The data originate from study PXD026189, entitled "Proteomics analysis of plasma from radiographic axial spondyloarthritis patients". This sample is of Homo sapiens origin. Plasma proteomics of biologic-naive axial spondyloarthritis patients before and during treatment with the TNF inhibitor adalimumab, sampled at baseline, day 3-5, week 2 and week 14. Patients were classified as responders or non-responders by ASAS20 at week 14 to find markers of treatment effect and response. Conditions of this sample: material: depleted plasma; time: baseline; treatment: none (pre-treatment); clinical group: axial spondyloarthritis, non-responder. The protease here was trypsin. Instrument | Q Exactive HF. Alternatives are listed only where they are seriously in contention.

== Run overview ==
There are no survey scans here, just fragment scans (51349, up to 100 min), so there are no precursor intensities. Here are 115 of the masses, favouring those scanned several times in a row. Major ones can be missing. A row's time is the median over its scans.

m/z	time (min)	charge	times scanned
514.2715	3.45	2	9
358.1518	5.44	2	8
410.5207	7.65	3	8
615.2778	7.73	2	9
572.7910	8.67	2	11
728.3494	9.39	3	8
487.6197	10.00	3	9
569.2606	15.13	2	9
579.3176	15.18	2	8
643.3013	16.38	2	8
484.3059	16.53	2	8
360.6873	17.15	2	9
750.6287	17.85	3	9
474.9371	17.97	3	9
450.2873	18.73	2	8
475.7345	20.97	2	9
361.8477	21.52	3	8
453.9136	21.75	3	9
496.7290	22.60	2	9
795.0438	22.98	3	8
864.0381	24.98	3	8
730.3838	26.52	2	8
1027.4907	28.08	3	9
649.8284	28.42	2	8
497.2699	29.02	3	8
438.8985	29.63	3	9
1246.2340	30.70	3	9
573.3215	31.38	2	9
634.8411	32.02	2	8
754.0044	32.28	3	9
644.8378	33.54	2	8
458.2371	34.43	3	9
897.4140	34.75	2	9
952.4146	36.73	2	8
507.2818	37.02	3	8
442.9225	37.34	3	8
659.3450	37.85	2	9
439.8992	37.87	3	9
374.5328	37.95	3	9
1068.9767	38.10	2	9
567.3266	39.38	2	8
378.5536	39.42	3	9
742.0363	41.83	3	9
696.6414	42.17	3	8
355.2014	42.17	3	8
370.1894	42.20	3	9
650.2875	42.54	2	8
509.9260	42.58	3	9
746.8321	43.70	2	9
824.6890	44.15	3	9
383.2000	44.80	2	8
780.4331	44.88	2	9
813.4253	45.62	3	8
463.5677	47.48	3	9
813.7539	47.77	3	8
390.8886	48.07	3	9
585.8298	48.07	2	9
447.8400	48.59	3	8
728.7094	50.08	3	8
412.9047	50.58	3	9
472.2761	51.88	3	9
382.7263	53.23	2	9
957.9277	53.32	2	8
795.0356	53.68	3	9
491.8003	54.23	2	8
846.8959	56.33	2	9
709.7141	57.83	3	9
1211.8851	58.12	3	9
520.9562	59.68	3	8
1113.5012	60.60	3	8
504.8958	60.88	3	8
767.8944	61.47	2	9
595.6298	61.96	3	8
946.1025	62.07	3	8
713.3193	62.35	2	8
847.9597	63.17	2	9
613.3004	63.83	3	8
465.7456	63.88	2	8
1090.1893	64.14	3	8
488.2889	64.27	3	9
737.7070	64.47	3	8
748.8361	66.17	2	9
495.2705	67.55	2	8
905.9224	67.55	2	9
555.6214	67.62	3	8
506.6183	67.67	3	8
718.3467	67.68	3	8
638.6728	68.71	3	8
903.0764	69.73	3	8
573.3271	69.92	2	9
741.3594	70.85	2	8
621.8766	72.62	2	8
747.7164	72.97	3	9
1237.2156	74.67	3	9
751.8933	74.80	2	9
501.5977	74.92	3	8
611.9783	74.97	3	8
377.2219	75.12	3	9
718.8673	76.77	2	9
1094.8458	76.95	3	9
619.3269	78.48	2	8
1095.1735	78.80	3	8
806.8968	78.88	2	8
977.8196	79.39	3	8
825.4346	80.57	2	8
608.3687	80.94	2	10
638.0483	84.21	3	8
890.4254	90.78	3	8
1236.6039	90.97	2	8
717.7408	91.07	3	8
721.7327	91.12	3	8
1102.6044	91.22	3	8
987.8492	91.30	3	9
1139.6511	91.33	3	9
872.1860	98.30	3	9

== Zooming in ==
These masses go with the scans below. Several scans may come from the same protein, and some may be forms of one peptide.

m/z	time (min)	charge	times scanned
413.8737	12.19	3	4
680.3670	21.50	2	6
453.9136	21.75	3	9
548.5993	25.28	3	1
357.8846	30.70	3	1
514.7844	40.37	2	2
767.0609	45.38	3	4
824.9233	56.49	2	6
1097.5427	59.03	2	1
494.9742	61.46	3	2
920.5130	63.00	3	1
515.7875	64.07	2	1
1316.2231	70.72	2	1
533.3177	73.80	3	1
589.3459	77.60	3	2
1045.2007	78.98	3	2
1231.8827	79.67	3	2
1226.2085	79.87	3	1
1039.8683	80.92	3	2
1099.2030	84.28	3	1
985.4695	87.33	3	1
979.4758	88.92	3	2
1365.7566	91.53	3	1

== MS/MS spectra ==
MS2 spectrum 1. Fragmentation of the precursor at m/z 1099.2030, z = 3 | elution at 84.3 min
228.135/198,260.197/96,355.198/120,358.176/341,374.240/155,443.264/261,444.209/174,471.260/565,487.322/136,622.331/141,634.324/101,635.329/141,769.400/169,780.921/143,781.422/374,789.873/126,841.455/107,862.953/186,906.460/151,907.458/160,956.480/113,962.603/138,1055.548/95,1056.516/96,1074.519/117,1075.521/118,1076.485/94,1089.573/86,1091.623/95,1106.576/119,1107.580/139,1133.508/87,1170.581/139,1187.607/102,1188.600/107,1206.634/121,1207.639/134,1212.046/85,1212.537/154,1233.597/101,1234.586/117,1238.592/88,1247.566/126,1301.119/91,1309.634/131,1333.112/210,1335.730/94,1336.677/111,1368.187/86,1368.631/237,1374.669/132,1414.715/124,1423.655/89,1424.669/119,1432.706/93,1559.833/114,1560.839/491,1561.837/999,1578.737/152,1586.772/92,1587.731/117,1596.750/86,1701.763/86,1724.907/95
Peptide call: N[+0.9840]VKENIQDNISLFSLGM[+15.9949]GFDVDYDFLKR selected as M+1
Match probability: 0.50
Not ruled out: NVKENIQ[+0.9840]DNISLFSLGM[+15.9949]GFDVDYDFLKR selected as M+1, probability 0.30
From: Inter-alpha-trypsin inhibitor heavy chain H2 (ITIH2, P19823), if the peptide is right
Fragment assignments (first sequence):
228.135/198 n/a,260.197/96 n/a,355.198/120 n/a,358.176/341 n/a,374.240/155 n/a,443.264/261 n/a,444.209/174 n/a,471.260/565 n/a,487.322/136 n/a,622.331/141 n/a,634.324/101 n/a,635.329/141 n/a,769.400/169 n/a,780.921/143 n/a,781.422/374 n/a,789.873/126 y13^2,841.455/107 y6,862.953/186 n/a,906.460/151 n/a,907.458/160 n/a,956.480/113 y7,962.603/138 n/a,1055.548/95 y8,1056.516/96 b9,1074.519/117 n/a,1075.521/118 n/a,1076.485/94 n/a,1089.573/86 n/a,1091.623/95 n/a,1106.576/119 n/a,1107.580/139 n/a,1133.508/87 n/a,1170.581/139 y9,1187.607/102 n/a,1188.600/107 n/a,1206.634/121 n/a,1207.639/134 n/a,1212.046/85 n/a,1212.537/154 n/a,1233.597/101 n/a,1234.586/117 y21^2,1238.592/88 b11-H2O,1247.566/126 n/a,1301.119/91 n/a,1309.634/131 n/a,1333.112/210 n/a,1335.730/94 n/a,1336.677/111 n/a,1368.187/86 n/a,1368.631/237 n/a,1374.669/132 y11,1414.715/124 n/a,1423.655/89 n/a,1424.669/119 n/a,1432.706/93 n/a,1559.833/114 n/a,1560.839/491 n/a,1561.837/999 n/a,1578.737/152 y13,1586.772/92 b14-NH3,1587.731/117 n/a,1596.750/86 n/a,1701.763/86 n/a,1724.907/95 n/a

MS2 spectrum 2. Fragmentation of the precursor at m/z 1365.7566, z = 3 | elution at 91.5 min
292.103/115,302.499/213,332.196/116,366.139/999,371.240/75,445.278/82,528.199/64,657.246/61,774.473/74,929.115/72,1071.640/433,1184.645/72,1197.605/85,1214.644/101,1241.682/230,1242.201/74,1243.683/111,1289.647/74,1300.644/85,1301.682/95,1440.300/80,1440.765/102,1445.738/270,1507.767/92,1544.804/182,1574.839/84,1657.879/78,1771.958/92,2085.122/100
Peptide call: AIFILNEANNLGLLDPN[+0.9840]SVSLIILVSDGDPTVGELKLSK selected as M+2
Match probability: 0.35
Not ruled out: AIFILNEANNLGLLDPNSVSLIILVSDGDPTVGELKLSK selected as M+3, probability 0.10; AIFILN[+0.9840]EANNLGLLDPNSVSLIILVSDGDPTVGELKLSK selected as M+2, probability 0.05; AIFILNEAN[+0.9840]NLGLLDPNSVSLIILVSDGDPTVGELKLSK selected as M+2, probability 0.05
From: Inter-alpha-trypsin inhibitor heavy chain H2 (ITIH2, P19823), if the peptide is right
Fragment assignments (first sequence):
292.103/115 n/a,302.499/213 n/a,332.196/116 b3,366.139/999 n/a,371.240/75 n/a,445.278/82 b4,528.199/64 n/a,657.246/61 n/a,774.473/74 y7,929.115/72 n/a,1071.640/433 y10,1184.645/72 y23-NH3^2,1197.605/85 n/a,1214.644/101 n/a,1241.682/230 y24^2,1242.201/74 n/a,1243.683/111 y12,1289.647/74 n/a,1300.644/85 n/a,1301.682/95 n/a,1440.300/80 n/a,1440.765/102 n/a,1445.738/270 y14,1507.767/92 n/a,1544.804/182 y15,1574.839/84 n/a,1657.879/78 y16,1771.958/92 n/a,2085.122/100 n/a

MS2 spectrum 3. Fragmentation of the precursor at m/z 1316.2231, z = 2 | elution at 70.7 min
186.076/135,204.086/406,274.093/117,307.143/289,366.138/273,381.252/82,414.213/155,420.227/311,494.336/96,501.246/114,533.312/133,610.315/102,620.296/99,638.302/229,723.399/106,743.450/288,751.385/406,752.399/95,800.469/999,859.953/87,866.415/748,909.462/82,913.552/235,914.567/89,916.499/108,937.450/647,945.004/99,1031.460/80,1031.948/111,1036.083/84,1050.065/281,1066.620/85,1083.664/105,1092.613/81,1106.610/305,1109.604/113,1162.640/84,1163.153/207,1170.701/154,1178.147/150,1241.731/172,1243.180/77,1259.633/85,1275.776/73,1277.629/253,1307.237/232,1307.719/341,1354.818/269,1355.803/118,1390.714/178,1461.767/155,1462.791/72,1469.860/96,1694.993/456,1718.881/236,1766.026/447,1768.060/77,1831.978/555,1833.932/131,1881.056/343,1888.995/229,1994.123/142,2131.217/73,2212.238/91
Peptide call: IYHSHIDAPKDIASGLIGPLIIC[+57.0215]K
Match probability: 0.99
From: Ceruloplasmin (CP, P00450)
Fragment assignments:
186.076/135 n/a,204.086/406 n/a,274.093/117 n/a,307.143/289 y2,366.138/273 n/a,381.252/82 internal-LIGP,414.213/155 b3,420.227/311 y3,494.336/96 n/a,501.246/114 b4,533.312/133 y4,610.315/102 n/a,620.296/99 b5-H2O,638.302/229 b5,723.399/106 a6,743.450/288 y6,751.385/406 b6,752.399/95 n/a,800.469/999 y7,859.953/87 b16^2,866.415/748 b7,909.462/82 a8,913.552/235 y8,914.567/89 n/a,916.499/108 b17^2,937.450/647 b8,945.004/99 b18^2,1031.460/80 n/a,1031.948/111 n/a,1036.083/84 n/a,1050.065/281 b20^2,1066.620/85 y10-NH3,1083.664/105 y10,1092.613/81 n/a,1106.610/305 b21^2,1109.604/113 y21^2,1162.640/84 n/a,1163.153/207 b22^2,1170.701/154 y11,1178.147/150 y22^2,1241.731/172 y12,1243.180/77 b23^2,1259.633/85 b11-H2O,1275.776/73 n/a,1277.629/253 b11,1307.237/232 prec-H2O^2,1307.719/341 prec-NH3^2,1354.818/269 y13,1355.803/118 n/a,1390.714/178 b12,1461.767/155 b13,1462.791/72 n/a,1469.860/96 y14,1694.993/456 y16,1718.881/236 b16,1766.026/447 y17,1768.060/77 n/a,1831.978/555 b17,1833.932/131 n/a,1881.056/343 y18,1888.995/229 b18,1994.123/142 y19,2131.217/73 y20,2212.238/91 b21

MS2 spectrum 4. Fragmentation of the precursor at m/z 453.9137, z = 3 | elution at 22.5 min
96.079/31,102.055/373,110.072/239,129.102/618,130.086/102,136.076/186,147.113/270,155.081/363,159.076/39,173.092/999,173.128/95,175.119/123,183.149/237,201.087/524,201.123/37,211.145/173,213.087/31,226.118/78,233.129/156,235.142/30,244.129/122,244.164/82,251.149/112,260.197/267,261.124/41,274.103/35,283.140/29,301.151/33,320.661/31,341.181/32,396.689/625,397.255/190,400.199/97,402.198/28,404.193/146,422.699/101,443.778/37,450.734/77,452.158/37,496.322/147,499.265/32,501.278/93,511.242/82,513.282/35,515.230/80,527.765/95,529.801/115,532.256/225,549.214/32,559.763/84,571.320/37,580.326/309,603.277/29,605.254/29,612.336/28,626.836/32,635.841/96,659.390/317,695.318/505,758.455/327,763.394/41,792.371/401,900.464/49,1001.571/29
Peptide call: AETGDKVYVHLK
Match probability: 0.99
From: Ceruloplasmin (CP, P00450)
Fragment assignments:
96.079/31 n/a,102.055/373 Imm-E,110.072/239 Imm-H,129.102/618 y1-H2O,130.086/102 y1-NH3,136.076/186 Imm-Y,147.113/270 y1,155.081/363 n/a,159.076/39 internal-TG,173.092/999 a2,173.128/95 n/a,175.119/123 n/a,183.149/237 n/a,201.087/524 b2,201.123/37 n/a,211.145/173 n/a,213.087/31 n/a,226.118/78 n/a,233.129/156 n/a,235.142/30 n/a,244.129/122 internal-DK,244.164/82 n/a,251.149/112 internal-HL,260.197/267 y2,261.124/41 n/a,274.103/35 internal-TGD,283.140/29 n/a,301.151/33 internal-GDK,320.661/31 n/a,341.181/32 n/a,396.689/625 n/a,397.255/190 y3,400.199/97 internal-YVH,402.198/28 internal-TGDK,404.193/146 n/a,422.699/101 n/a,443.778/37 y7^2,450.734/77 n/a,452.158/37 n/a,496.322/147 y4,499.265/32 internal-VYVH,501.278/93 n/a,511.242/82 n/a,513.282/35 internal-YVHL,515.230/80 n/a,527.765/95 n/a,529.801/115 y9^2,532.256/225 n/a,549.214/32 n/a,559.763/84 n/a,571.320/37 y10-H2O^2,580.326/309 y10^2,603.277/29 n/a,605.254/29 n/a,612.336/28 n/a,626.836/32 n/a,635.841/96 y11-H2O^2,659.390/317 y5,695.318/505 n/a,758.455/327 y6,763.394/41 n/a,792.371/401 n/a,900.464/49 n/a,1001.571/29 y8

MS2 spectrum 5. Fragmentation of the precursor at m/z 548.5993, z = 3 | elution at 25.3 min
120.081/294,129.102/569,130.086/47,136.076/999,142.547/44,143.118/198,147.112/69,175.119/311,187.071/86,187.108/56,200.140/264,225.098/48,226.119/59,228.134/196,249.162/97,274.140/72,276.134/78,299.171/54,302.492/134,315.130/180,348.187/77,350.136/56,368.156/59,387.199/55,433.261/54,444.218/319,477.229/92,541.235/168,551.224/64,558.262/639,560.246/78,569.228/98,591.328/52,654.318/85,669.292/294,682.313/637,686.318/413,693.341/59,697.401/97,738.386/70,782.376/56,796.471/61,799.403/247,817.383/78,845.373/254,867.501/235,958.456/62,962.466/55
Peptide call: TEHSNIYLQNGPDR
Match probability: 0.99
From: Ceruloplasmin (CP, P00450)
Fragment assignments:
120.081/294 n/a,129.102/569 n/a,130.086/47 n/a,136.076/999 Imm-Y,142.547/44 n/a,143.118/198 n/a,147.112/69 n/a,175.119/311 y1,187.071/86 n/a,187.108/56 n/a,200.140/264 internal-NI-CO,225.098/48 internal-HS,226.119/59 n/a,228.134/196 internal-NI,249.162/97 n/a,274.140/72 n/a,276.134/78 n/a,299.171/54 n/a,302.492/134 n/a,315.130/180 n/a,348.187/77 n/a,350.136/56 n/a,368.156/59 b3,387.199/55 y3,433.261/54 n/a,444.218/319 y4,477.229/92 n/a,541.235/168 y5-NH3,551.224/64 b5-H2O,558.262/639 y5,560.246/78 n/a,569.228/98 b5,591.328/52 n/a,654.318/85 a6,669.292/294 y6-NH3,682.313/637 b6,686.318/413 y6,693.341/59 n/a,697.401/97 n/a,738.386/70 n/a,782.376/56 y7-NH3,796.471/61 n/a,799.403/247 y7,817.383/78 a7,845.373/254 b7,867.501/235 n/a,958.456/62 b8,962.466/55 y8

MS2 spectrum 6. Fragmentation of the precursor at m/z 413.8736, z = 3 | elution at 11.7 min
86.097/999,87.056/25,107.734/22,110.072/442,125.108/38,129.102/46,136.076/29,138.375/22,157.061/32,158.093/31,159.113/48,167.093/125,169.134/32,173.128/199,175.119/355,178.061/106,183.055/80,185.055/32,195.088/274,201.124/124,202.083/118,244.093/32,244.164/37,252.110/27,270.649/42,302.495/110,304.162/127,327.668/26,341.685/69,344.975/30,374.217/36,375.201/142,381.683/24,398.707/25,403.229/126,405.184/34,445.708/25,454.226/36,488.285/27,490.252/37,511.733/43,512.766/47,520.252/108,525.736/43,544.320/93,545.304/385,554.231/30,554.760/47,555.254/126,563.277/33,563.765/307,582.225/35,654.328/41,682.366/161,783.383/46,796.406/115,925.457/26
Peptide call: LSNENHGIAQ[+0.9840]R
Match probability: 0.99
From: Inter-alpha-trypsin inhibitor heavy chain H2 (ITIH2, P19823)
Fragment assignments:
86.097/999 Imm-L/I,87.056/25 Imm-N,107.734/22 n/a,110.072/442 Imm-H,125.108/38 n/a,129.102/46 n/a,136.076/29 n/a,138.375/22 n/a,157.061/32 n/a,158.093/31 y1-NH3,159.113/48 n/a,167.093/125 internal-HG-CO,169.134/32 n/a,173.128/199 a2,175.119/355 y1,178.061/106 n/a,183.055/80 n/a,185.055/32 n/a,195.088/274 internal-HG,201.124/124 b2,202.083/118 internal-SN,244.093/32 internal-NE,244.164/37 n/a,252.110/27 internal-NH,270.649/42 n/a,302.495/110 n/a,304.162/127 y2,327.668/26 n/a,341.685/69 y6^2,344.975/30 n/a,374.217/36 n/a,375.201/142 y3,381.683/24 n/a,398.707/25 y7^2,403.229/126 n/a,405.184/34 n/a,445.708/25 n/a,454.226/36 y8-H2O^2,488.285/27 y4,490.252/37 n/a,511.733/43 y9-NH3^2,512.766/47 n/a,520.252/108 y9^2,525.736/43 n/a,544.320/93 n/a,545.304/385 y5,554.231/30 n/a,554.760/47 y10-H2O^2,555.254/126 y10-NH3^2,563.277/33 n/a,563.765/307 y10^2,582.225/35 n/a,654.328/41 n/a,682.366/161 y6,783.383/46 n/a,796.406/115 y7,925.457/26 y8

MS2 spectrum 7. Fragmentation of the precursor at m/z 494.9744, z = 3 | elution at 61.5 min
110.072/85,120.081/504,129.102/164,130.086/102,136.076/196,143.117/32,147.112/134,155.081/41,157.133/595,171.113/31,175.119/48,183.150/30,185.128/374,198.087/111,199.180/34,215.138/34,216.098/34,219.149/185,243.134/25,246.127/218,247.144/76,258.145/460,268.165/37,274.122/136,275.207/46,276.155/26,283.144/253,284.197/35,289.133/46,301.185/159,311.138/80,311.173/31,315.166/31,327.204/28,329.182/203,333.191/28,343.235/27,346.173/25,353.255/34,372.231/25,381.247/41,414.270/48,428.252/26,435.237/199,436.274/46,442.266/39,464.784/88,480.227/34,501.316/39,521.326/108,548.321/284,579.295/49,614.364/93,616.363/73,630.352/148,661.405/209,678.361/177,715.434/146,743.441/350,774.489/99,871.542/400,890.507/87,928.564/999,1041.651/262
Peptide call: IASGLIGPLIIC[+57.0215]KK
Match probability: 0.99
From: Ceruloplasmin (CP, P00450)
Fragment assignments:
110.072/85 n/a,120.081/504 n/a,129.102/164 y1-H2O,130.086/102 y1-NH3,136.076/196 n/a,143.117/32 internal-GL-CO,147.112/134 y1,155.081/41 internal-GP,157.133/595 a2,171.113/31 internal-GL,175.119/48 n/a,183.150/30 n/a,185.128/374 b2,198.087/111 internal-ASG-H2O,199.180/34 n/a,215.138/34 n/a,216.098/34 internal-ASG,219.149/185 n/a,243.134/25 n/a,246.127/218 internal-IC[+57.0215]-CO,247.144/76 n/a,258.145/460 internal-SGL,268.165/37 internal-IGP,274.122/136 internal-IC[+57.0215],275.207/46 y2,276.155/26 n/a,283.144/253 n/a,284.197/35 internal-GLI,289.133/46 internal-C[+57.0215]K,301.185/159 a4,311.138/80 n/a,311.173/31 b4-H2O,315.166/31 n/a,327.204/28 n/a,329.182/203 b4,333.191/28 n/a,343.235/27 n/a,346.173/25 n/a,353.255/34 n/a,372.231/25 n/a,381.247/41 internal-LIGP,414.270/48 a5,428.252/26 n/a,435.237/199 y3,436.274/46 y7^2,442.266/39 b5,464.784/88 y8^2,480.227/34 n/a,501.316/39 n/a,521.326/108 y9^2,548.321/284 y4,579.295/49 n/a,614.364/93 n/a,616.363/73 n/a,630.352/148 n/a,661.405/209 y5,678.361/177 n/a,715.434/146 n/a,743.441/350 n/a,774.489/99 y6,871.542/400 y7,890.507/87 n/a,928.564/999 y8,1041.651/262 y9

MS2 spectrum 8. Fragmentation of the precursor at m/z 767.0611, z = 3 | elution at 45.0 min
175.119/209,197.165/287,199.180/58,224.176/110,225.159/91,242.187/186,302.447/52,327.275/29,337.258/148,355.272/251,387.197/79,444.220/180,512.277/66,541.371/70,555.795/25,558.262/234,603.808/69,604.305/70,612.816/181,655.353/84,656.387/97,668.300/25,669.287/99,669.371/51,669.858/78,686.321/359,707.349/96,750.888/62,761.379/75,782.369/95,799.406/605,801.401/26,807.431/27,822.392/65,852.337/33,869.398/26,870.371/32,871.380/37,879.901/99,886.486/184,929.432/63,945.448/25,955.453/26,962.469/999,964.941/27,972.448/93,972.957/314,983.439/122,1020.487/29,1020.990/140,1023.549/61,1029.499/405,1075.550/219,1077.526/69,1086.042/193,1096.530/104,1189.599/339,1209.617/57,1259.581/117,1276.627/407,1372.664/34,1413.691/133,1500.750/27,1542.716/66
Relative to scan 5, this peptide measures about 655.39 Da heavier. The peaks in common include scan 5's y1, y3, y4, y5, y6, y7 and y8. Shifted by that mass: that scan's b3 to 1023.549 (b9 here).
Peptide call: KLISVDTEHSNIYLQNGPDR
Match probability: 0.99
From: Ceruloplasmin (CP, P00450)
Fragment assignments:
175.119/209 y1,197.165/287 n/a,199.180/58 n/a,224.176/110 b2-H2O,225.159/91 b2-NH3,242.187/186 b2,302.447/52 n/a,327.275/29 a3,337.258/148 b3-H2O,355.272/251 b3,387.197/79 y3,444.220/180 y4,512.277/66 b9^2,541.371/70 b5,555.795/25 b10^2,558.262/234 y5,603.808/69 b11-H2O^2,604.305/70 b11-NH3^2,612.816/181 b11^2,655.353/84 n/a,656.387/97 n/a,668.300/25 n/a,669.287/99 y6-NH3,669.371/51 n/a,669.858/78 n/a,686.321/359 y6,707.349/96 y12^2,750.888/62 b13^2,761.379/75 prec-NH3^3,782.369/95 n/a,799.406/605 y7,801.401/26 n/a,807.431/27 b14^2,822.392/65 y14^2,852.337/33 n/a,869.398/26 n/a,870.371/32 n/a,871.380/37 n/a,879.901/99 y15^2,886.486/184 b8,929.432/63 y16^2,945.448/25 y8-NH3,955.453/26 n/a,962.469/999 y8,964.941/27 n/a,972.448/93 n/a,972.957/314 y17^2,983.439/122 n/a,1020.487/29 y18-H2O^2,1020.990/140 y18-NH3^2,1023.549/61 b9,1029.499/405 y18^2,1075.550/219 y9,1077.526/69 y19-NH3^2,1086.042/193 y19^2,1096.530/104 n/a,1189.599/339 y10,1209.617/57 n/a,1259.581/117 n/a,1276.627/407 y11,1372.664/34 n/a,1413.691/133 y12,1500.750/27 n/a,1542.716/66 y13

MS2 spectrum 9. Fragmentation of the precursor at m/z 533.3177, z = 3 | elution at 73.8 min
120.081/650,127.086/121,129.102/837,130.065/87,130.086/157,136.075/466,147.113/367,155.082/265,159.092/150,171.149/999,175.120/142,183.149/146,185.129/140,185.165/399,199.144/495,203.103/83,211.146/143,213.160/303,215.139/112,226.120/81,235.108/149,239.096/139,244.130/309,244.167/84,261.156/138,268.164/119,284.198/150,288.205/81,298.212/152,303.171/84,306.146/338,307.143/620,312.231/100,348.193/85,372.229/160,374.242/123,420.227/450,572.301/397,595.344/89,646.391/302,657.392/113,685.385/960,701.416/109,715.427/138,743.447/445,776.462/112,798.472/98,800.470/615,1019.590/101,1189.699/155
Against scan 3, this peptide measures about 1033.50 Da lighter. The peaks in common include scan 3's y2, y3, y6 and y7. Shifted by that mass: scan 3's b11 to 244.130 (b2 here), b16 to 685.385 (b7 here), b17 to 798.472 (b8 here).
Peptide call: KDIASGLIGPLIIC[+57.0215]K
Match probability: 0.99
From: Ceruloplasmin (CP, P00450)
Fragment assignments:
120.081/650 n/a,127.086/121 n/a,129.102/837 y1-H2O,130.065/87 n/a,130.086/157 y1-NH3,136.075/466 n/a,147.113/367 y1,155.082/265 n/a,159.092/150 n/a,171.149/999 n/a,175.120/142 n/a,183.149/146 n/a,185.129/140 n/a,185.165/399 n/a,199.144/495 n/a,203.103/83 n/a,211.146/143 n/a,213.160/303 n/a,215.139/112 n/a,226.120/81 b2-H2O,235.108/149 n/a,239.096/139 n/a,244.130/309 b2,244.167/84 n/a,261.156/138 n/a,268.164/119 internal-IGP,284.198/150 internal-GLI,288.205/81 n/a,298.212/152 n/a,303.171/84 n/a,306.146/338 n/a,307.143/620 y2,312.231/100 n/a,348.193/85 n/a,372.229/160 y6^2,374.242/123 n/a,420.227/450 y3,572.301/397 b6,595.344/89 n/a,646.391/302 y5,657.392/113 a7,685.385/960 b7,701.416/109 n/a,715.427/138 n/a,743.447/445 y6,776.462/112 n/a,798.472/98 b8,800.470/615 y7,1019.590/101 n/a,1189.699/155 n/a

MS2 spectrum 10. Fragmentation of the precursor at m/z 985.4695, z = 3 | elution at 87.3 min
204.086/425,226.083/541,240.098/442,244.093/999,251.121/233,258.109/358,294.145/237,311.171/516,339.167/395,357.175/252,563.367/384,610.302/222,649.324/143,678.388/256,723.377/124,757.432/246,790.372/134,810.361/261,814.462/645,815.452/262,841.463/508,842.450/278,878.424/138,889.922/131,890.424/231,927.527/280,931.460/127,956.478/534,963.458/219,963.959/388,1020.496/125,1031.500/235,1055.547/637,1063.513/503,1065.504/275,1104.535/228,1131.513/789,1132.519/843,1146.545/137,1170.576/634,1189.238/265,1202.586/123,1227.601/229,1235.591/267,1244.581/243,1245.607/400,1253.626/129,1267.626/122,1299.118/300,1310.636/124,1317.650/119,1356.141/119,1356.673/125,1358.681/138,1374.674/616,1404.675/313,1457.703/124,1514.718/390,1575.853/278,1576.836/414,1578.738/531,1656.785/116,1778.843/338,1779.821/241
Peptide call: ENIQDN[+0.9840]ISLFSLGM[+15.9949]GFDVDYDFLKR selected as M+1
Match probability: 0.70
Not ruled out: ENIQ[+0.9840]DNISLFSLGM[+15.9949]GFDVDYDFLKR selected as M+1, probability 0.20
From: Inter-alpha-trypsin inhibitor heavy chain H2 (ITIH2, P19823)
Fragment assignments (first sequence):
204.086/425 n/a,226.083/541 b2-H2O,240.098/442 n/a,244.093/999 b2,251.121/233 n/a,258.109/358 n/a,294.145/237 n/a,311.171/516 n/a,339.167/395 b3-H2O,357.175/252 b3,563.367/384 y4,610.302/222 n/a,649.324/143 n/a,678.388/256 y5,723.377/124 n/a,757.432/246 n/a,790.372/134 n/a,810.361/261 b7-H2O,814.462/645 n/a,815.452/262 n/a,841.463/508 y6,842.450/278 n/a,878.424/138 n/a,889.922/131 y15^2,890.424/231 y15^2 M+1,927.527/280 n/a,931.460/127 y16-CH4SO^2,956.478/534 y7,963.458/219 y16^2,963.959/388 y16^2 M+1,1020.496/125 n/a,1031.500/235 n/a,1055.547/637 y8,1063.513/503 y18^2,1065.504/275 n/a,1104.535/228 n/a,1131.513/789 n/a,1132.519/843 n/a,1146.545/137 n/a,1170.576/634 y9,1189.238/265 n/a,1202.586/123 n/a,1227.601/229 n/a,1235.591/267 n/a,1244.581/243 b11-H2O,1245.607/400 n/a,1253.626/129 n/a,1267.626/122 n/a,1299.118/300 y22^2,1310.636/124 n/a,1317.650/119 y10,1356.141/119 n/a,1356.673/125 y11-H2O,1358.681/138 n/a,1374.674/616 y11,1404.675/313 n/a,1457.703/124 y12-CH4SO,1514.718/390 y13-CH4SO,1575.853/278 n/a,1576.836/414 n/a,1578.738/531 y13,1656.785/116 n/a,1778.843/338 y15,1779.821/241 n/a

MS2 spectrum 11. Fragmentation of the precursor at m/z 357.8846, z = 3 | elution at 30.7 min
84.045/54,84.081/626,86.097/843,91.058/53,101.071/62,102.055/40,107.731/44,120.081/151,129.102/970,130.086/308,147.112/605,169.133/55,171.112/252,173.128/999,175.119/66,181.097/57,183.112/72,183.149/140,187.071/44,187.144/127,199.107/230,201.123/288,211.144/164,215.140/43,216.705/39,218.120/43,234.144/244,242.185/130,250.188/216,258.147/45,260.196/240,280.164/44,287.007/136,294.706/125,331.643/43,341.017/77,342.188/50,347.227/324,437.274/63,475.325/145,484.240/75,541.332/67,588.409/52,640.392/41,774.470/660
Peptide call: PTVGELKLSK
Match probability: 0.99
From: Inter-alpha-trypsin inhibitor heavy chain H2 (ITIH2, P19823)
Fragment assignments:
84.045/54 Imm-E-H2O,84.081/626 Imm-K-NH3,86.097/843 Imm-L/I,91.058/53 n/a,101.071/62 n/a,102.055/40 Imm-E,107.731/44 n/a,120.081/151 n/a,129.102/970 y1-H2O,130.086/308 y1-NH3,147.112/605 y1,169.133/55 n/a,171.112/252 a2,173.128/999 internal-TV-CO,175.119/66 n/a,181.097/57 b2-H2O,183.112/72 internal-TV-H2O,183.149/140 n/a,187.071/44 internal-GE,187.144/127 n/a,199.107/230 b2,201.123/288 internal-TV,211.144/164 n/a,215.140/43 n/a,216.705/39 n/a,218.120/43 n/a,234.144/244 y2,242.185/130 internal-LK,250.188/216 n/a,258.147/45 n/a,260.196/240 n/a,280.164/44 b3-H2O,287.007/136 n/a,294.706/125 y5^2,331.643/43 n/a,341.017/77 n/a,342.188/50 n/a,347.227/324 y3,437.274/63 y8^2,475.325/145 y4,484.240/75 b5,541.332/67 n/a,588.409/52 y5,640.392/41 n/a,774.470/660 y7

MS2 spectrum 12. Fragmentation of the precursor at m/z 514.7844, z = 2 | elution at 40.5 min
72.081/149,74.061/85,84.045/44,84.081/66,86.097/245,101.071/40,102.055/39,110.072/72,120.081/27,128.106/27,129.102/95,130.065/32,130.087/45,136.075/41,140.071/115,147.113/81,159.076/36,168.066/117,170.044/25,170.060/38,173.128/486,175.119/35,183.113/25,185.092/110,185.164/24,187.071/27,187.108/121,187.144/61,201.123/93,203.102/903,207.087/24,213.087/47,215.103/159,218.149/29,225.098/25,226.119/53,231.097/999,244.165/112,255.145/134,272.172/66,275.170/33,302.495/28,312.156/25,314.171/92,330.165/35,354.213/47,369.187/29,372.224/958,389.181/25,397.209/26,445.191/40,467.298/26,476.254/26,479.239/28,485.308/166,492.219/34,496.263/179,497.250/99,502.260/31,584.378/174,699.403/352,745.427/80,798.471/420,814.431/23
Peptide call: TEVN[+0.9840]VLPGAK
Match probability: 0.99
From: Inter-alpha-trypsin inhibitor heavy chain H2 (ITIH2, P19823)
Fragment assignments:
72.081/149 Imm-V,74.061/85 a1,84.045/44 Imm-E-H2O,84.081/66 Imm-K-NH3,86.097/245 Imm-L/I,101.071/40 n/a,102.055/39 Imm-E,110.072/72 n/a,120.081/27 n/a,128.106/27 n/a,129.102/95 y1-H2O,130.065/32 n/a,130.087/45 y1-NH3,136.075/41 n/a,140.071/115 n/a,147.113/81 y1,159.076/36 n/a,168.066/117 n/a,170.044/25 n/a,170.060/38 n/a,173.128/486 n/a,175.119/35 n/a,183.113/25 n/a,185.092/110 n/a,185.164/24 n/a,187.071/27 n/a,187.108/121 internal-VN[+0.9840]-CO,187.144/61 n/a,201.123/93 y2-NH3,203.102/903 a2,207.087/24 n/a,213.087/47 b2-H2O,215.103/159 internal-VN[+0.9840],218.149/29 y2,225.098/25 n/a,226.119/53 internal-PGA,231.097/999 b2,244.165/112 n/a,255.145/134 n/a,272.172/66 n/a,275.170/33 y3,302.495/28 n/a,312.156/25 b3-H2O,314.171/92 internal-VN[+0.9840]V,330.165/35 b3,354.213/47 y4-H2O,369.187/29 n/a,372.224/958 y4,389.181/25 n/a,397.209/26 n/a,445.191/40 b4,467.298/26 n/a,476.254/26 n/a,479.239/28 n/a,485.308/166 y5,492.219/34 n/a,496.263/179 n/a,497.250/99 n/a,502.260/31 n/a,584.378/174 y6,699.403/352 y7,745.427/80 n/a,798.471/420 y8,814.431/23 n/a

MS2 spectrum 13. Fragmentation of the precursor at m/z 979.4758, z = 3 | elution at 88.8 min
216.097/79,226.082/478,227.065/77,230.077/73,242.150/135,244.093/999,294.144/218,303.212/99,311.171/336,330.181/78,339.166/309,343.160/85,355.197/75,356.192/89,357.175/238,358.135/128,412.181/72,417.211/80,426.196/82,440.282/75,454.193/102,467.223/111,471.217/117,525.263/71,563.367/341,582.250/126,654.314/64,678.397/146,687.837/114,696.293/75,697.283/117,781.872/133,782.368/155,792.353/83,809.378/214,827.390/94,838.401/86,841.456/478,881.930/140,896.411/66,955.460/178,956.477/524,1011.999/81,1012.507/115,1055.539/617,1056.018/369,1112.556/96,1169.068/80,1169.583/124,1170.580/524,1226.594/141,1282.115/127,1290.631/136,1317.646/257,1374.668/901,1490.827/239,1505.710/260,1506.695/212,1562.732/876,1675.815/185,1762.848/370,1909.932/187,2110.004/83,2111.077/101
Peptide call: ENIQDNISLFSLGMGFDVDYDFLKR
Match probability: 0.99
From: Inter-alpha-trypsin inhibitor heavy chain H2 (ITIH2, P19823)
Fragment assignments:
216.097/79 a2,226.082/478 b2-H2O,227.065/77 b2-NH3,230.077/73 internal-DN,242.150/135 internal-IQ,244.093/999 b2,294.144/218 n/a,303.212/99 y2,311.171/336 n/a,330.181/78 n/a,339.166/309 b3-H2O,343.160/85 internal-DNI,355.197/75 n/a,356.192/89 internal-NIQ,357.175/238 b3,358.135/128 internal-QDN,412.181/72 n/a,417.211/80 n/a,426.196/82 n/a,440.282/75 n/a,454.193/102 n/a,467.223/111 b4-H2O,471.217/117 internal-NIQD,525.263/71 n/a,563.367/341 y4,582.250/126 b5-H2O,654.314/64 n/a,678.397/146 y5,687.837/114 y11^2,696.293/75 b6-H2O,697.283/117 b6-NH3,781.872/133 y13^2,782.368/155 y13^2 M+1,792.353/83 n/a,809.378/214 b7-H2O,827.390/94 b7,838.401/86 y14^2,841.456/478 y6,881.930/140 y15^2,896.411/66 b8-H2O,955.460/178 y16^2,956.477/524 y7,1011.999/81 y17^2,1012.507/115 y17^2 M+1,1055.539/617 y8,1056.018/369 n/a,1112.556/96 n/a,1169.068/80 y20^2,1169.583/124 n/a,1170.580/524 y9,1226.594/141 y21^2,1282.115/127 y22-NH3^2,1290.631/136 y22^2,1317.646/257 y10,1374.668/901 b12,1490.827/239 n/a,1505.710/260 y12,1506.695/212 n/a,1562.732/876 b14,1675.815/185 y14,1762.848/370 y15,1909.932/187 y16,2110.004/83 y18,2111.077/101 n/a

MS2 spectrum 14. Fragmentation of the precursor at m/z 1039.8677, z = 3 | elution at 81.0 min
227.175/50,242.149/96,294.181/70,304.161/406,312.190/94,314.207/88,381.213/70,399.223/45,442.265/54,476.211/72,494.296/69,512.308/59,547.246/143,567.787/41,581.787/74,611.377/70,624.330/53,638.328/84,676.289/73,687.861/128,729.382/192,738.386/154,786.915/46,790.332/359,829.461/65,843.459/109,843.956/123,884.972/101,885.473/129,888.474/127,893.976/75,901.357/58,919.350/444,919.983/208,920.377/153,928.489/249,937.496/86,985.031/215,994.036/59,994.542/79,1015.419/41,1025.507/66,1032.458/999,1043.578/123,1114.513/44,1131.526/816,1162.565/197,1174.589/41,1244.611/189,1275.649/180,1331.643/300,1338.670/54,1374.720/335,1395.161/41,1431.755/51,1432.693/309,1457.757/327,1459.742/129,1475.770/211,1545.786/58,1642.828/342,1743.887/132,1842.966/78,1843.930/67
Peptide call: SILQMSLDHHIVTPLTSLVIENEAGDER
Match probability: 0.99
From: Inter-alpha-trypsin inhibitor heavy chain H2 (ITIH2, P19823)
Fragment assignments:
227.175/50 internal-IL,242.149/96 internal-LQ,294.181/70 internal-TPL-H2O,304.161/406 y2,312.190/94 internal-TPL,314.207/88 b3,381.213/70 n/a,399.223/45 internal-PLTS,442.265/54 b4,476.211/72 y4,494.296/69 n/a,512.308/59 internal-PLTSL,547.246/143 y5,567.787/41 n/a,581.787/74 b10^2,611.377/70 internal-PLTSLV,624.330/53 n/a,638.328/84 b11^2,676.289/73 y6,687.861/128 b12^2,729.382/192 b13-H2O^2,738.386/154 b13^2,786.915/46 b14^2,790.332/359 y7,829.461/65 n/a,843.459/109 b15^2,843.956/123 b15^2 M+1,884.972/101 b16-H2O^2,885.473/129 b16-NH3^2,888.474/127 n/a,893.976/75 b16^2,901.357/58 y8-H2O,919.350/444 n/a,919.983/208 n/a,920.377/153 n/a,928.489/249 b17-H2O^2,937.496/86 b17^2,985.031/215 b18-H2O^2,994.036/59 b18^2,994.542/79 b18^2 M+1,1015.419/41 n/a,1025.507/66 b9,1032.458/999 y9,1043.578/123 b19^2,1114.513/44 n/a,1131.526/816 y10,1162.565/197 b10,1174.589/41 n/a,1244.611/189 y11,1275.649/180 b11,1331.643/300 y12,1338.670/54 y24^2,1374.720/335 b12,1395.161/41 n/a,1431.755/51 n/a,1432.693/309 y13,1457.757/327 b13-H2O,1459.742/129 n/a,1475.770/211 b13,1545.786/58 y14,1642.828/342 y15,1743.887/132 y16,1842.966/78 n/a,1843.930/67 n/a

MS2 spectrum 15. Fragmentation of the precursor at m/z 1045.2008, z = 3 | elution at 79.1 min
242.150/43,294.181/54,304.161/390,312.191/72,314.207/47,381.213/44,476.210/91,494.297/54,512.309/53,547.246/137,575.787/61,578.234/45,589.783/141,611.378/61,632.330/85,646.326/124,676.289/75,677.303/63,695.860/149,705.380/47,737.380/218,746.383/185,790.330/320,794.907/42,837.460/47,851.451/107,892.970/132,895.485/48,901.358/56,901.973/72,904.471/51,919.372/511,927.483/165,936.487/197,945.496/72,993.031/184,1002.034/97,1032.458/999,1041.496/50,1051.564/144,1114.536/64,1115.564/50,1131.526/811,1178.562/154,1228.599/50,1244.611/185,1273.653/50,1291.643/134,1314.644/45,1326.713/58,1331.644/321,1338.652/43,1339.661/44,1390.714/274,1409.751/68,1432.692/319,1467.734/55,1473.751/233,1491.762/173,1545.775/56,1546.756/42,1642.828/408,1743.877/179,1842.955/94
Relative to scan 14, this peptide measures about 16.00 Da heavier. The peaks in common include scan 14's y9, y10, y11, y12, y13, y14, y15 and y16. Shifted by that mass, divided by the ion's charge: that scan's b9 to 1041.496, b10 to 1178.562, b10^2 to 589.783, b11 to 1291.643, b11^2 to 646.326.
Peptide call: SILQM[+15.9949]SLDHHIVTPLTSLVIENEAGDER
Match probability: 0.99
From: Inter-alpha-trypsin inhibitor heavy chain H2 (ITIH2, P19823)
Fragment assignments:
242.150/43 internal-LQ,294.181/54 internal-TPL-H2O,304.161/390 y2,312.191/72 internal-TPL,314.207/47 b3,381.213/44 n/a,476.210/91 y4,494.297/54 n/a,512.309/53 internal-PLTSL,547.246/137 y5,575.787/61 n/a,578.234/45 n/a,589.783/141 b10^2,611.378/61 internal-PLTSLV,632.330/85 n/a,646.326/124 b11^2,676.289/75 y6,677.303/63 n/a,695.860/149 b12^2,705.380/47 n/a,737.380/218 b13-H2O^2,746.383/185 b13^2,790.330/320 y7,794.907/42 b14^2,837.460/47 n/a,851.451/107 b15^2,892.970/132 b16-H2O^2,895.485/48 n/a,901.358/56 y8-H2O,901.973/72 b16^2,904.471/51 n/a,919.372/511 y8,927.483/165 n/a,936.487/197 b17-H2O^2,945.496/72 b17^2,993.031/184 b18-H2O^2,1002.034/97 b18^2,1032.458/999 y9,1041.496/50 b9,1051.564/144 b19^2,1114.536/64 n/a,1115.564/50 n/a,1131.526/811 y10,1178.562/154 b10,1228.599/50 n/a,1244.611/185 y11,1273.653/50 n/a,1291.643/134 b11,1314.644/45 n/a,1326.713/58 b12-CH4SO,1331.644/321 y12,1338.652/43 n/a,1339.661/44 n/a,1390.714/274 b12,1409.751/68 n/a,1432.692/319 y13,1467.734/55 n/a,1473.751/233 b13-H2O,1491.762/173 b13,1545.775/56 y14,1546.756/42 n/a,1642.828/408 y15,1743.877/179 y16,1842.955/94 y17

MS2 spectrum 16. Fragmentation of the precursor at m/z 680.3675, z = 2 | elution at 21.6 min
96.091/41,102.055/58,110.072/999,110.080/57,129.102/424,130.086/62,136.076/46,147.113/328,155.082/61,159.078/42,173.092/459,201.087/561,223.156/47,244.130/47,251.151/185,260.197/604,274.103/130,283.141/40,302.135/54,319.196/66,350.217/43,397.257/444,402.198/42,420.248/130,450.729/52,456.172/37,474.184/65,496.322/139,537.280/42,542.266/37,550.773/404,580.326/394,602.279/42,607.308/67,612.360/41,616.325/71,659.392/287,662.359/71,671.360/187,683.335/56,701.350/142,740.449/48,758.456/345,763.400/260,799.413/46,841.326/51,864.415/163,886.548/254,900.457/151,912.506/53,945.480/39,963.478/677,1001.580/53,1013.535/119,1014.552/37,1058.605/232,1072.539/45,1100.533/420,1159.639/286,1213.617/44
The same neutral mass as scan 4, at another charge. The peaks in common include scan 4's y1, y2, y3, y4, y5, y6, y8 and y10^2.
Peptide call: AETGDKVYVHLK
Match probability: 0.99
From: Ceruloplasmin (CP, P00450)
Fragment assignments:
96.091/41 n/a,102.055/58 Imm-E,110.072/999 Imm-H,110.080/57 n/a,129.102/424 y1-H2O,130.086/62 y1-NH3,136.076/46 Imm-Y,147.113/328 y1,155.082/61 n/a,159.078/42 internal-TG,173.092/459 a2,201.087/561 b2,223.156/47 internal-HL-CO,244.130/47 internal-DK,251.151/185 internal-HL,260.197/604 y2,274.103/130 internal-TGD,283.141/40 n/a,302.135/54 b3,319.196/66 n/a,350.217/43 internal-VHL,397.257/444 y3,402.198/42 internal-TGDK,420.248/130 n/a,450.729/52 n/a,456.172/37 b5-H2O,474.184/65 b5,496.322/139 y4,537.280/42 n/a,542.266/37 b10-NH3^2,550.773/404 b10^2,580.326/394 y10^2,602.279/42 b6,607.308/67 b11^2,612.360/41 n/a,616.325/71 n/a,659.392/287 y5,662.359/71 n/a,671.360/187 prec-H2O^2,683.335/56 b7-H2O,701.350/142 b7,740.449/48 n/a,758.456/345 y6,763.400/260 n/a,799.413/46 n/a,841.326/51 n/a,864.415/163 b8,886.548/254 y7,900.457/151 n/a,912.506/53 n/a,945.480/39 b9-H2O,963.478/677 b9,1001.580/53 y8,1013.535/119 n/a,1014.552/37 n/a,1058.605/232 y9,1072.539/45 a10,1100.533/420 b10,1159.639/286 y10,1213.617/44 b11

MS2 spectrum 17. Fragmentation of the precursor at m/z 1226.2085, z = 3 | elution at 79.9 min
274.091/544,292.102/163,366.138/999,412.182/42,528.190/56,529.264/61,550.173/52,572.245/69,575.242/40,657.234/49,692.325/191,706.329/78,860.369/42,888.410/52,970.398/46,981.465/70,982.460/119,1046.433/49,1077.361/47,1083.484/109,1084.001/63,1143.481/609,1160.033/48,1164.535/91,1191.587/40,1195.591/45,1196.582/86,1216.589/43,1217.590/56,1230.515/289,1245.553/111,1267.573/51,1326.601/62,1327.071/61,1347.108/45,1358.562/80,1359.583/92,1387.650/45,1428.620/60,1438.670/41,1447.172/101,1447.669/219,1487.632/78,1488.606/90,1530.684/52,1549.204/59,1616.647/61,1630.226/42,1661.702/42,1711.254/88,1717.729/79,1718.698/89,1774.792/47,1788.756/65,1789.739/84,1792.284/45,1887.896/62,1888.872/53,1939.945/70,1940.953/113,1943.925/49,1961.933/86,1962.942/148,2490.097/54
Peptide call: ADDKVYPGEQYTYMLLATEEQ[-17.0265]SPGEGDGNC[+57.0215]VTR
Match probability: 0.40
From: Ceruloplasmin (CP, P00450), if the peptide is right
Fragment assignments:
274.091/544 n/a,292.102/163 n/a,366.138/999 n/a,412.182/42 b4-H2O,528.190/56 n/a,529.264/61 b5,550.173/52 n/a,572.245/69 y11-H2O^2,575.242/40 n/a,657.234/49 n/a,692.325/191 b6,706.329/78 y6,860.369/42 y8-H2O,888.410/52 n/a,970.398/46 n/a,981.465/70 n/a,982.460/119 n/a,1046.433/49 y10-H2O,1077.361/47 n/a,1083.484/109 n/a,1084.001/63 n/a,1143.481/609 y11-H2O,1160.033/48 n/a,1164.535/91 n/a,1191.587/40 n/a,1195.591/45 n/a,1196.582/86 n/a,1216.589/43 n/a,1217.590/56 n/a,1230.515/289 y12-H2O,1245.553/111 n/a,1267.573/51 n/a,1326.601/62 b24-H2O^2,1327.071/61 b24-NH3^2,1347.108/45 n/a,1358.562/80 n/a,1359.583/92 y13,1387.650/45 n/a,1428.620/60 b26^2,1438.670/41 n/a,1447.172/101 n/a,1447.669/219 n/a,1487.632/78 n/a,1488.606/90 y14,1530.684/52 b13,1549.204/59 n/a,1616.647/61 n/a,1630.226/42 n/a,1661.702/42 b14,1711.254/88 n/a,1717.729/79 n/a,1718.698/89 y16,1774.792/47 b15,1788.756/65 n/a,1789.739/84 y17,1792.284/45 n/a,1887.896/62 b16,1888.872/53 n/a,1939.945/70 n/a,1940.953/113 n/a,1943.925/49 n/a,1961.933/86 n/a,1962.942/148 n/a,2490.097/54 n/a

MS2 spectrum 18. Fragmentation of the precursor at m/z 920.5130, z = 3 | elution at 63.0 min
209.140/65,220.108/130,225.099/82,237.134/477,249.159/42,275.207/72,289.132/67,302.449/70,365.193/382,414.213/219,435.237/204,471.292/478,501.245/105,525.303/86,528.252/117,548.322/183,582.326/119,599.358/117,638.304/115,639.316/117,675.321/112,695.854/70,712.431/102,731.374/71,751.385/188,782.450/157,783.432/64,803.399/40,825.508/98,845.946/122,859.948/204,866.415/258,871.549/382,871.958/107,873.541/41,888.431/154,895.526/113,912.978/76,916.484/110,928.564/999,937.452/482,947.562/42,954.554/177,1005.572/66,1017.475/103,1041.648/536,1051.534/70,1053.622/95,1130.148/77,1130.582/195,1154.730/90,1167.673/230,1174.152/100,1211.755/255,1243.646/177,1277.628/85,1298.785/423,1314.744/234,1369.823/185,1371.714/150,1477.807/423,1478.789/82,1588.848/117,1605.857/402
Relative to scan 3, the neutral mass is about 128.09 Da heavier. The peaks in common include scan 3's b4, b5, b6, b7, b8, b11, b16^2 and b17^2. Shifted by that mass: that scan's y2 to 435.237 (y3 here), y3 to 548.322 (y4 here), y6 to 871.549 (y7 here), y7 to 928.564 (y8 here), y8 to 1041.648 (y9 here).
Peptide call: IYHSHIDAPKDIASGLIGPLIIC[+57.0215]KK
Match probability: 0.99
From: Ceruloplasmin (CP, P00450)
Fragment assignments:
209.140/65 n/a,220.108/130 n/a,225.099/82 internal-HS,237.134/477 n/a,249.159/42 a2,275.207/72 y2,289.132/67 internal-C[+57.0215]K,302.449/70 n/a,365.193/382 n/a,414.213/219 b3,435.237/204 y3,471.292/478 n/a,501.245/105 b4,525.303/86 internal-PKDIA,528.252/117 n/a,548.322/183 y4,582.326/119 n/a,599.358/117 n/a,638.304/115 b5,639.316/117 b11^2,675.321/112 n/a,695.854/70 b12^2,712.431/102 n/a,731.374/71 b13^2,751.385/188 b6,782.450/157 n/a,783.432/64 n/a,803.399/40 b15^2,825.508/98 n/a,845.946/122 n/a,859.948/204 b16^2,866.415/258 b7,871.549/382 y7,871.958/107 n/a,873.541/41 n/a,888.431/154 n/a,895.526/113 n/a,912.978/76 n/a,916.484/110 b17^2,928.564/999 y8,937.452/482 b8,947.562/42 y18^2,954.554/177 n/a,1005.572/66 n/a,1017.475/103 n/a,1041.648/536 y9,1051.534/70 n/a,1053.622/95 n/a,1130.148/77 y21^2,1130.582/195 n/a,1154.730/90 y10,1167.673/230 n/a,1174.152/100 n/a,1211.755/255 y11,1243.646/177 n/a,1277.628/85 b11,1298.785/423 y12,1314.744/234 n/a,1369.823/185 y13,1371.714/150 n/a,1477.807/423 n/a,1478.789/82 n/a,1588.848/117 n/a,1605.857/402 n/a
Likely co-fragmented peptide: VHQYFNVELIQPGAVK (2+), giving b2 237.134, b3 365.193, y5 471.292, b4 528.252, b5 675.321, y7 712.431, b7 888.431, b8 1017.475, y10 1053.622, y11 1167.673, b10 1243.646, y12 1314.744, y13 1477.807, y14 1605.857

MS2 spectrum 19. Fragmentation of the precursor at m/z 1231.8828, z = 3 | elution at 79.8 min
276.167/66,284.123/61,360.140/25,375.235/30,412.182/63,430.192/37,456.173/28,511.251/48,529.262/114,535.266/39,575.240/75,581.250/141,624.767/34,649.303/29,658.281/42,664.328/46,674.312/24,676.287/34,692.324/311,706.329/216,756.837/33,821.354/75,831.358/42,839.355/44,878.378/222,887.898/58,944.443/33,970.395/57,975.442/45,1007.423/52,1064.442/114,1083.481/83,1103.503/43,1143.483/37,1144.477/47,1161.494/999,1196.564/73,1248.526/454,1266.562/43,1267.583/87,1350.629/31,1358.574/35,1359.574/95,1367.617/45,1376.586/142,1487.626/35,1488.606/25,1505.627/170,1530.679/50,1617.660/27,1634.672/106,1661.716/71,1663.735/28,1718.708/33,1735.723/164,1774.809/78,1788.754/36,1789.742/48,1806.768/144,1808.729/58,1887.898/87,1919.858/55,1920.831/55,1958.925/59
Peptide call: ADDKVYPGEQYTYMLLATEEQSPGEGDGNC[+57.0215]VTR
Match probability: 0.99
From: Ceruloplasmin (CP, P00450)
Fragment assignments:
276.167/66 y2,284.123/61 internal-PGE,360.140/25 internal-TEE,375.235/30 y3,412.182/63 b4-H2O,430.192/37 b4,456.173/28 internal-PGEGD,511.251/48 b5-H2O,529.262/114 b5,535.266/39 y4,575.240/75 n/a,581.250/141 y11^2,624.767/34 y12^2,649.303/29 y5,658.281/42 n/a,664.328/46 a6,674.312/24 b6-H2O,676.287/34 n/a,692.324/311 b6,706.329/216 y6,756.837/33 b13-H2O^2,821.354/75 y7,831.358/42 b14^2,839.355/44 n/a,878.378/222 y8,887.898/58 b15^2,944.443/33 b16^2,970.395/57 n/a,975.442/45 b9,1007.423/52 y9,1064.442/114 y10,1083.481/83 n/a,1103.503/43 b10,1143.483/37 y11-H2O,1144.477/47 y11-NH3,1161.494/999 y11,1196.564/73 n/a,1248.526/454 y12,1266.562/43 b11,1267.583/87 n/a,1350.629/31 n/a,1358.574/35 y13-H2O,1359.574/95 n/a,1367.617/45 b12,1376.586/142 y13,1487.626/35 y14-H2O,1488.606/25 y14-NH3,1505.627/170 y14,1530.679/50 b13,1617.660/27 n/a,1634.672/106 y15,1661.716/71 b14,1663.735/28 n/a,1718.708/33 n/a,1735.723/164 y16,1774.809/78 b15,1788.754/36 y17-H2O,1789.742/48 y17-NH3,1806.768/144 y17,1808.729/58 n/a,1887.898/87 b16,1919.858/55 n/a,1920.831/55 n/a,1958.925/59 b17

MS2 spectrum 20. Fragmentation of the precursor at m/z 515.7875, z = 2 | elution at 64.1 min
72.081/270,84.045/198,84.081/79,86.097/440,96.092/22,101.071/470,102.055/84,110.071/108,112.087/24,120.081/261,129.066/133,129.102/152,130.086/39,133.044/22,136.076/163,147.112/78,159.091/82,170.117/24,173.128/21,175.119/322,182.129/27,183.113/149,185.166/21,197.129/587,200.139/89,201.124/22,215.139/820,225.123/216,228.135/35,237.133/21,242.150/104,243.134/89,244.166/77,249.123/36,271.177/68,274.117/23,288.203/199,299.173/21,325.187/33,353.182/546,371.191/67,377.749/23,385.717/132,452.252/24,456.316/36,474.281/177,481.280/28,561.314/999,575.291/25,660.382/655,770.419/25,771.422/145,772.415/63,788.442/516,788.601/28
Peptide call: Q[+0.9840]LQVAM[+15.9949]PVK
Match probability: 0.85
From: Interleukin-1 receptor accessory protein (IL1RAP, Q9NPH3)
Fragment assignments:
72.081/270 Imm-V,84.045/198 Imm-Q-NH3,84.081/79 Imm-K-NH3,86.097/440 Imm-L/I,96.092/22 n/a,101.071/470 Imm-Q,102.055/84 a1,110.071/108 n/a,112.087/24 n/a,120.081/261 n/a,129.066/133 n/a,129.102/152 y1-H2O,130.086/39 y1-NH3,133.044/22 n/a,136.076/163 n/a,147.112/78 y1,159.091/82 n/a,170.117/24 n/a,173.128/21 n/a,175.119/322 n/a,182.129/27 n/a,183.113/149 n/a,185.166/21 n/a,197.129/587 internal-PV,200.139/89 internal-QV-CO,201.124/22 n/a,215.139/820 a2,225.123/216 b2-H2O,228.135/35 internal-QV,237.133/21 n/a,242.150/104 internal-LQ,243.134/89 b2,244.166/77 n/a,249.123/36 n/a,271.177/68 n/a,274.117/23 n/a,288.203/199 n/a,299.173/21 internal-QVA,325.187/33 n/a,353.182/546 b3-H2O,371.191/67 b3,377.749/23 n/a,385.717/132 n/a,452.252/24 b4-H2O,456.316/36 n/a,474.281/177 n/a,481.280/28 n/a,561.314/999 y5,575.291/25 n/a,660.382/655 y6,770.419/25 n/a,771.422/145 y7-NH3,772.415/63 n/a,788.442/516 y7,788.601/28 n/a

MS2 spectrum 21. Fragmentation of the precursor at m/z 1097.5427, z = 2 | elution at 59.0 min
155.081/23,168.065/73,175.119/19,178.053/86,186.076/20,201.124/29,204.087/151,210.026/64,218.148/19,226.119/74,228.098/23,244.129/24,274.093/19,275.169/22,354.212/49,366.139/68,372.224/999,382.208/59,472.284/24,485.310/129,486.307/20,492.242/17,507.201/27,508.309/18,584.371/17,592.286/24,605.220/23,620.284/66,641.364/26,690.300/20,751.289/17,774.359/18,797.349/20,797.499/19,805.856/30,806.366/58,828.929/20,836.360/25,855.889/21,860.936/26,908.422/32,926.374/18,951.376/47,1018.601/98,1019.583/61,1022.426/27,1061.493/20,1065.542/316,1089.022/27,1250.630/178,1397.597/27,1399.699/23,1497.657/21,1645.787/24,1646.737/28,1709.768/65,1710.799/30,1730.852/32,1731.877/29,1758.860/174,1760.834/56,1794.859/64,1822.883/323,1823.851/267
Relative to scan 12, the neutral mass is about 1165.52 Da heavier. Recurring here: scan 12's y2, y3, y4, y5 and y6.
Peptide call: SSALDM[+15.9949]ENFRTEVNVLPGAK
Match probability: 0.90
From: Inter-alpha-trypsin inhibitor heavy chain H2 (ITIH2, P19823)
Fragment assignments:
155.081/23 internal-PG,168.065/73 n/a,175.119/19 n/a,178.053/86 n/a,186.076/20 n/a,201.124/29 y2-NH3,204.087/151 n/a,210.026/64 n/a,218.148/19 y2,226.119/74 internal-PGA,228.098/23 b3-H2O,244.129/24 n/a,274.093/19 n/a,275.169/22 y3,354.212/49 y4-H2O,366.139/68 n/a,372.224/999 y4,382.208/59 n/a,472.284/24 n/a,485.310/129 y5,486.307/20 n/a,492.242/17 n/a,507.201/27 n/a,508.309/18 n/a,584.371/17 y6,592.286/24 n/a,605.220/23 n/a,620.284/66 n/a,641.364/26 n/a,690.300/20 b12-H2O^2,751.289/17 n/a,774.359/18 n/a,797.349/20 b14-NH3^2,797.499/19 y8,805.856/30 b14^2,806.366/58 n/a,828.929/20 n/a,836.360/25 n/a,855.889/21 n/a,860.936/26 y15^2,908.422/32 n/a,926.374/18 n/a,951.376/47 n/a,1018.601/98 n/a,1019.583/61 n/a,1022.426/27 n/a,1061.493/20 n/a,1065.542/316 prec-CH4SO^2,1089.022/27 prec-NH3^2,1250.630/178 n/a,1397.597/27 b12,1399.699/23 n/a,1497.657/21 n/a,1645.787/24 b15-CH4SO,1646.737/28 n/a,1709.768/65 b15,1710.799/30 n/a,1730.852/32 n/a,1731.877/29 n/a,1758.860/174 b16-CH4SO,1760.834/56 n/a,1794.859/64 a16,1822.883/323 b16,1823.851/267 n/a

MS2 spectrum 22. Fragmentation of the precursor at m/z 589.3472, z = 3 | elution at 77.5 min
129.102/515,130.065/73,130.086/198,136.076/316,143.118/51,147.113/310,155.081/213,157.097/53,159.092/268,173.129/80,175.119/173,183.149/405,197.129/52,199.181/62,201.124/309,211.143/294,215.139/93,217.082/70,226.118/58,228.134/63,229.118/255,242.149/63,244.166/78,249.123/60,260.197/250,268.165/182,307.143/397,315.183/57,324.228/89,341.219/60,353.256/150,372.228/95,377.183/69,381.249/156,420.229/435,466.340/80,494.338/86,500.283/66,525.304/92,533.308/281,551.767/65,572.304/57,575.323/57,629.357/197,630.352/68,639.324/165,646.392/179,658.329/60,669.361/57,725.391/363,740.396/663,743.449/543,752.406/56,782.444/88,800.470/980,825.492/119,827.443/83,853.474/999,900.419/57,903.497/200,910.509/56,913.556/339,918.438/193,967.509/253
Relative to scan 9, the neutral mass is about 168.09 Da heavier. Shared peaks include scan 9's y1, y2, y3, y5, y6, y6^2 and y7. Moved by the same mass: that scan's b6 to 740.396 (b8 here), b7 to 853.474 (b9 here).
Peptide call: APKDIASGLIGPLIIC[+57.0215]K
Match probability: 0.99
From: Ceruloplasmin (CP, P00450)
Fragment assignments:
129.102/515 y1-H2O,130.065/73 n/a,130.086/198 y1-NH3,136.076/316 n/a,143.118/51 n/a,147.113/310 y1,155.081/213 internal-GP,157.097/53 n/a,159.092/268 n/a,173.129/80 n/a,175.119/173 n/a,183.149/405 internal-PL-CO,197.129/52 n/a,199.181/62 n/a,201.124/309 internal-DI-CO,211.143/294 internal-PL,215.139/93 n/a,217.082/70 n/a,226.118/58 n/a,228.134/63 n/a,229.118/255 internal-DI,242.149/63 n/a,244.166/78 n/a,249.123/60 n/a,260.197/250 n/a,268.165/182 internal-IGP,307.143/397 y2,315.183/57 y5-NH3^2,324.228/89 internal-PLI,341.219/60 internal-GLIG,353.256/150 n/a,372.228/95 y6^2,377.183/69 n/a,381.249/156 internal-LIGP,420.229/435 y3,466.340/80 n/a,494.338/86 n/a,500.283/66 n/a,525.304/92 b5,533.308/281 y4,551.767/65 n/a,572.304/57 n/a,575.323/57 n/a,629.357/197 n/a,630.352/68 n/a,639.324/165 n/a,646.392/179 y5,658.329/60 n/a,669.361/57 n/a,725.391/363 n/a,740.396/663 b8,743.449/543 y6,752.406/56 n/a,782.444/88 n/a,800.470/980 y7,825.492/119 n/a,827.443/83 n/a,853.474/999 b9,900.419/57 n/a,903.497/200 n/a,910.509/56 n/a,913.556/339 y8,918.438/193 n/a,967.509/253 n/a

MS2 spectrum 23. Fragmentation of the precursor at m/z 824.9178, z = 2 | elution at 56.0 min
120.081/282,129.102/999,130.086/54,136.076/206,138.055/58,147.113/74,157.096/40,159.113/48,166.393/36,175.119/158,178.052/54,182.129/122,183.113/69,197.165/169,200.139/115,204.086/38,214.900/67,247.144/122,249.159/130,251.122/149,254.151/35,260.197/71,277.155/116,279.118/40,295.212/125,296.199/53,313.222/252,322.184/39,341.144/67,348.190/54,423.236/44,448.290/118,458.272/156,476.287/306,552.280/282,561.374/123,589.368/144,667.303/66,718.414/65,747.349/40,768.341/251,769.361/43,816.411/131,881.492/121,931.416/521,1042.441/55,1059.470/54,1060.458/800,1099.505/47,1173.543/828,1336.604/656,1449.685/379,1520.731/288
Peptide call: KALYLQ[+0.9840]YTDETFR
Match probability: 0.99
From: Ceruloplasmin (CP, P00450)
Fragment assignments:
120.081/282 Imm-F,129.102/999 n/a,130.086/54 n/a,136.076/206 Imm-Y,138.055/58 n/a,147.113/74 n/a,157.096/40 n/a,159.113/48 n/a,166.393/36 n/a,175.119/158 y1,178.052/54 n/a,182.129/122 b2-H2O,183.113/69 b2-NH3,197.165/169 n/a,200.139/115 b2,204.086/38 n/a,214.900/67 n/a,247.144/122 n/a,249.159/130 internal-LY-CO,251.122/149 n/a,254.151/35 n/a,260.197/71 n/a,277.155/116 internal-LY,279.118/40 n/a,295.212/125 b3-H2O,296.199/53 b3-NH3,313.222/252 b3,322.184/39 y2,341.144/67 n/a,348.190/54 internal-ALY,423.236/44 y3,448.290/118 a4,458.272/156 b4-H2O,476.287/306 b4,552.280/282 y4,561.374/123 a5,589.368/144 b5,667.303/66 y5,718.414/65 b6,747.349/40 n/a,768.341/251 y6,769.361/43 n/a,816.411/131 prec-NH3^2,881.492/121 n/a,931.416/521 y7,1042.441/55 y8-H2O,1059.470/54 n/a,1060.458/800 y8,1099.505/47 n/a,1173.543/828 y9,1336.604/656 y10,1449.685/379 y11,1520.731/288 y12

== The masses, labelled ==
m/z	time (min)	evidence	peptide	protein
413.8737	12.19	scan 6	LSNENHGIAQ[+0.9840]R	ITIH2
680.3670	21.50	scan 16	AETGDKVYVHLK	CP
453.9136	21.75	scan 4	AETGDKVYVHLK	CP
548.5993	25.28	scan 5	TEHSNIYLQNGPDR	CP
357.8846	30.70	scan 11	PTVGELKLSK	ITIH2
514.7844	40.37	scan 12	TEVN[+0.9840]VLPGAK	ITIH2
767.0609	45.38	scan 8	KLISVDTEHSNIYLQNGPDR	CP
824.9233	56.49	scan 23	KALYLQ[+0.9840]YTDETFR	CP
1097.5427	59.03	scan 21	SSALDM[+15.9949]ENFRTEVNVLPGAK	ITIH2
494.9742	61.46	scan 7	IASGLIGPLIIC[+57.0215]KK	CP
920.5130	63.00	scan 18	IYHSHIDAPKDIASGLIGPLIIC[+57.0215]KK	CP
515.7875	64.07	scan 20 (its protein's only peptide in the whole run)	Q[+0.9840]LQVAM[+15.9949]PVK	IL1RAP (rests on one peptide)
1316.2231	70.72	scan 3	IYHSHIDAPKDIASGLIGPLIIC[+57.0215]K	CP
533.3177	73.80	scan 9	KDIASGLIGPLIIC[+57.0215]K	CP
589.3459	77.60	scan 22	APKDIASGLIGPLIIC[+57.0215]K	CP
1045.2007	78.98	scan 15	SILQM[+15.9949]SLDHHIVTPLTSLVIENEAGDER	ITIH2
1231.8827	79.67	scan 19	ADDKVYPGEQYTYMLLATEEQSPGEGDGNC[+57.0215]VTR	CP
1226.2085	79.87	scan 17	ADDKVYPGEQYTYMLLATEEQ[-17.0265]SPGEGDGNC[+57.0215]VTR (only a guess)	CP, if the peptide is right
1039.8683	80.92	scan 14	SILQMSLDHHIVTPLTSLVIENEAGDER	ITIH2
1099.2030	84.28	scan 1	N[+0.9840]VKENIQDNISLFSLGM[+15.9949]GFDVDYDFLKR selected as M+1 (only a guess)	ITIH2, if the peptide is right
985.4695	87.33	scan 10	ENIQDN[+0.9840]ISLFSLGM[+15.9949]GFDVDYDFLKR selected as M+1 (uncertain)	ITIH2
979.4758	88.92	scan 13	ENIQDNISLFSLGMGFDVDYDFLKR	ITIH2
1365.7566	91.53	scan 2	AIFILNEANNLGLLDPN[+0.9840]SVSLIILVSDGDPTVGELKLSK selected as M+2 (only a guess)	ITIH2, if the peptide is right

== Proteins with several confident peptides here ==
- Scans 3, 4, 5, 7, 8, 9, 16, 18, 19, 22 and 23: 10 peptides of Ceruloplasmin (CP, P00450). These scans cover residues 43-62, 69-81, 99-110 and 145-202 of its 1065 residues. Scan 17 may belong here too.
- Scans 6, 10, 11, 12, 13, 14, 15 and 21: 6 peptides of Inter-alpha-trypsin inhibitor heavy chain H2 (ITIH2, P19823). These scans cover residues 157-176, 424-433, 440-475 and 611-638 of its 946 residues. Scans 1 and 2 may belong here too.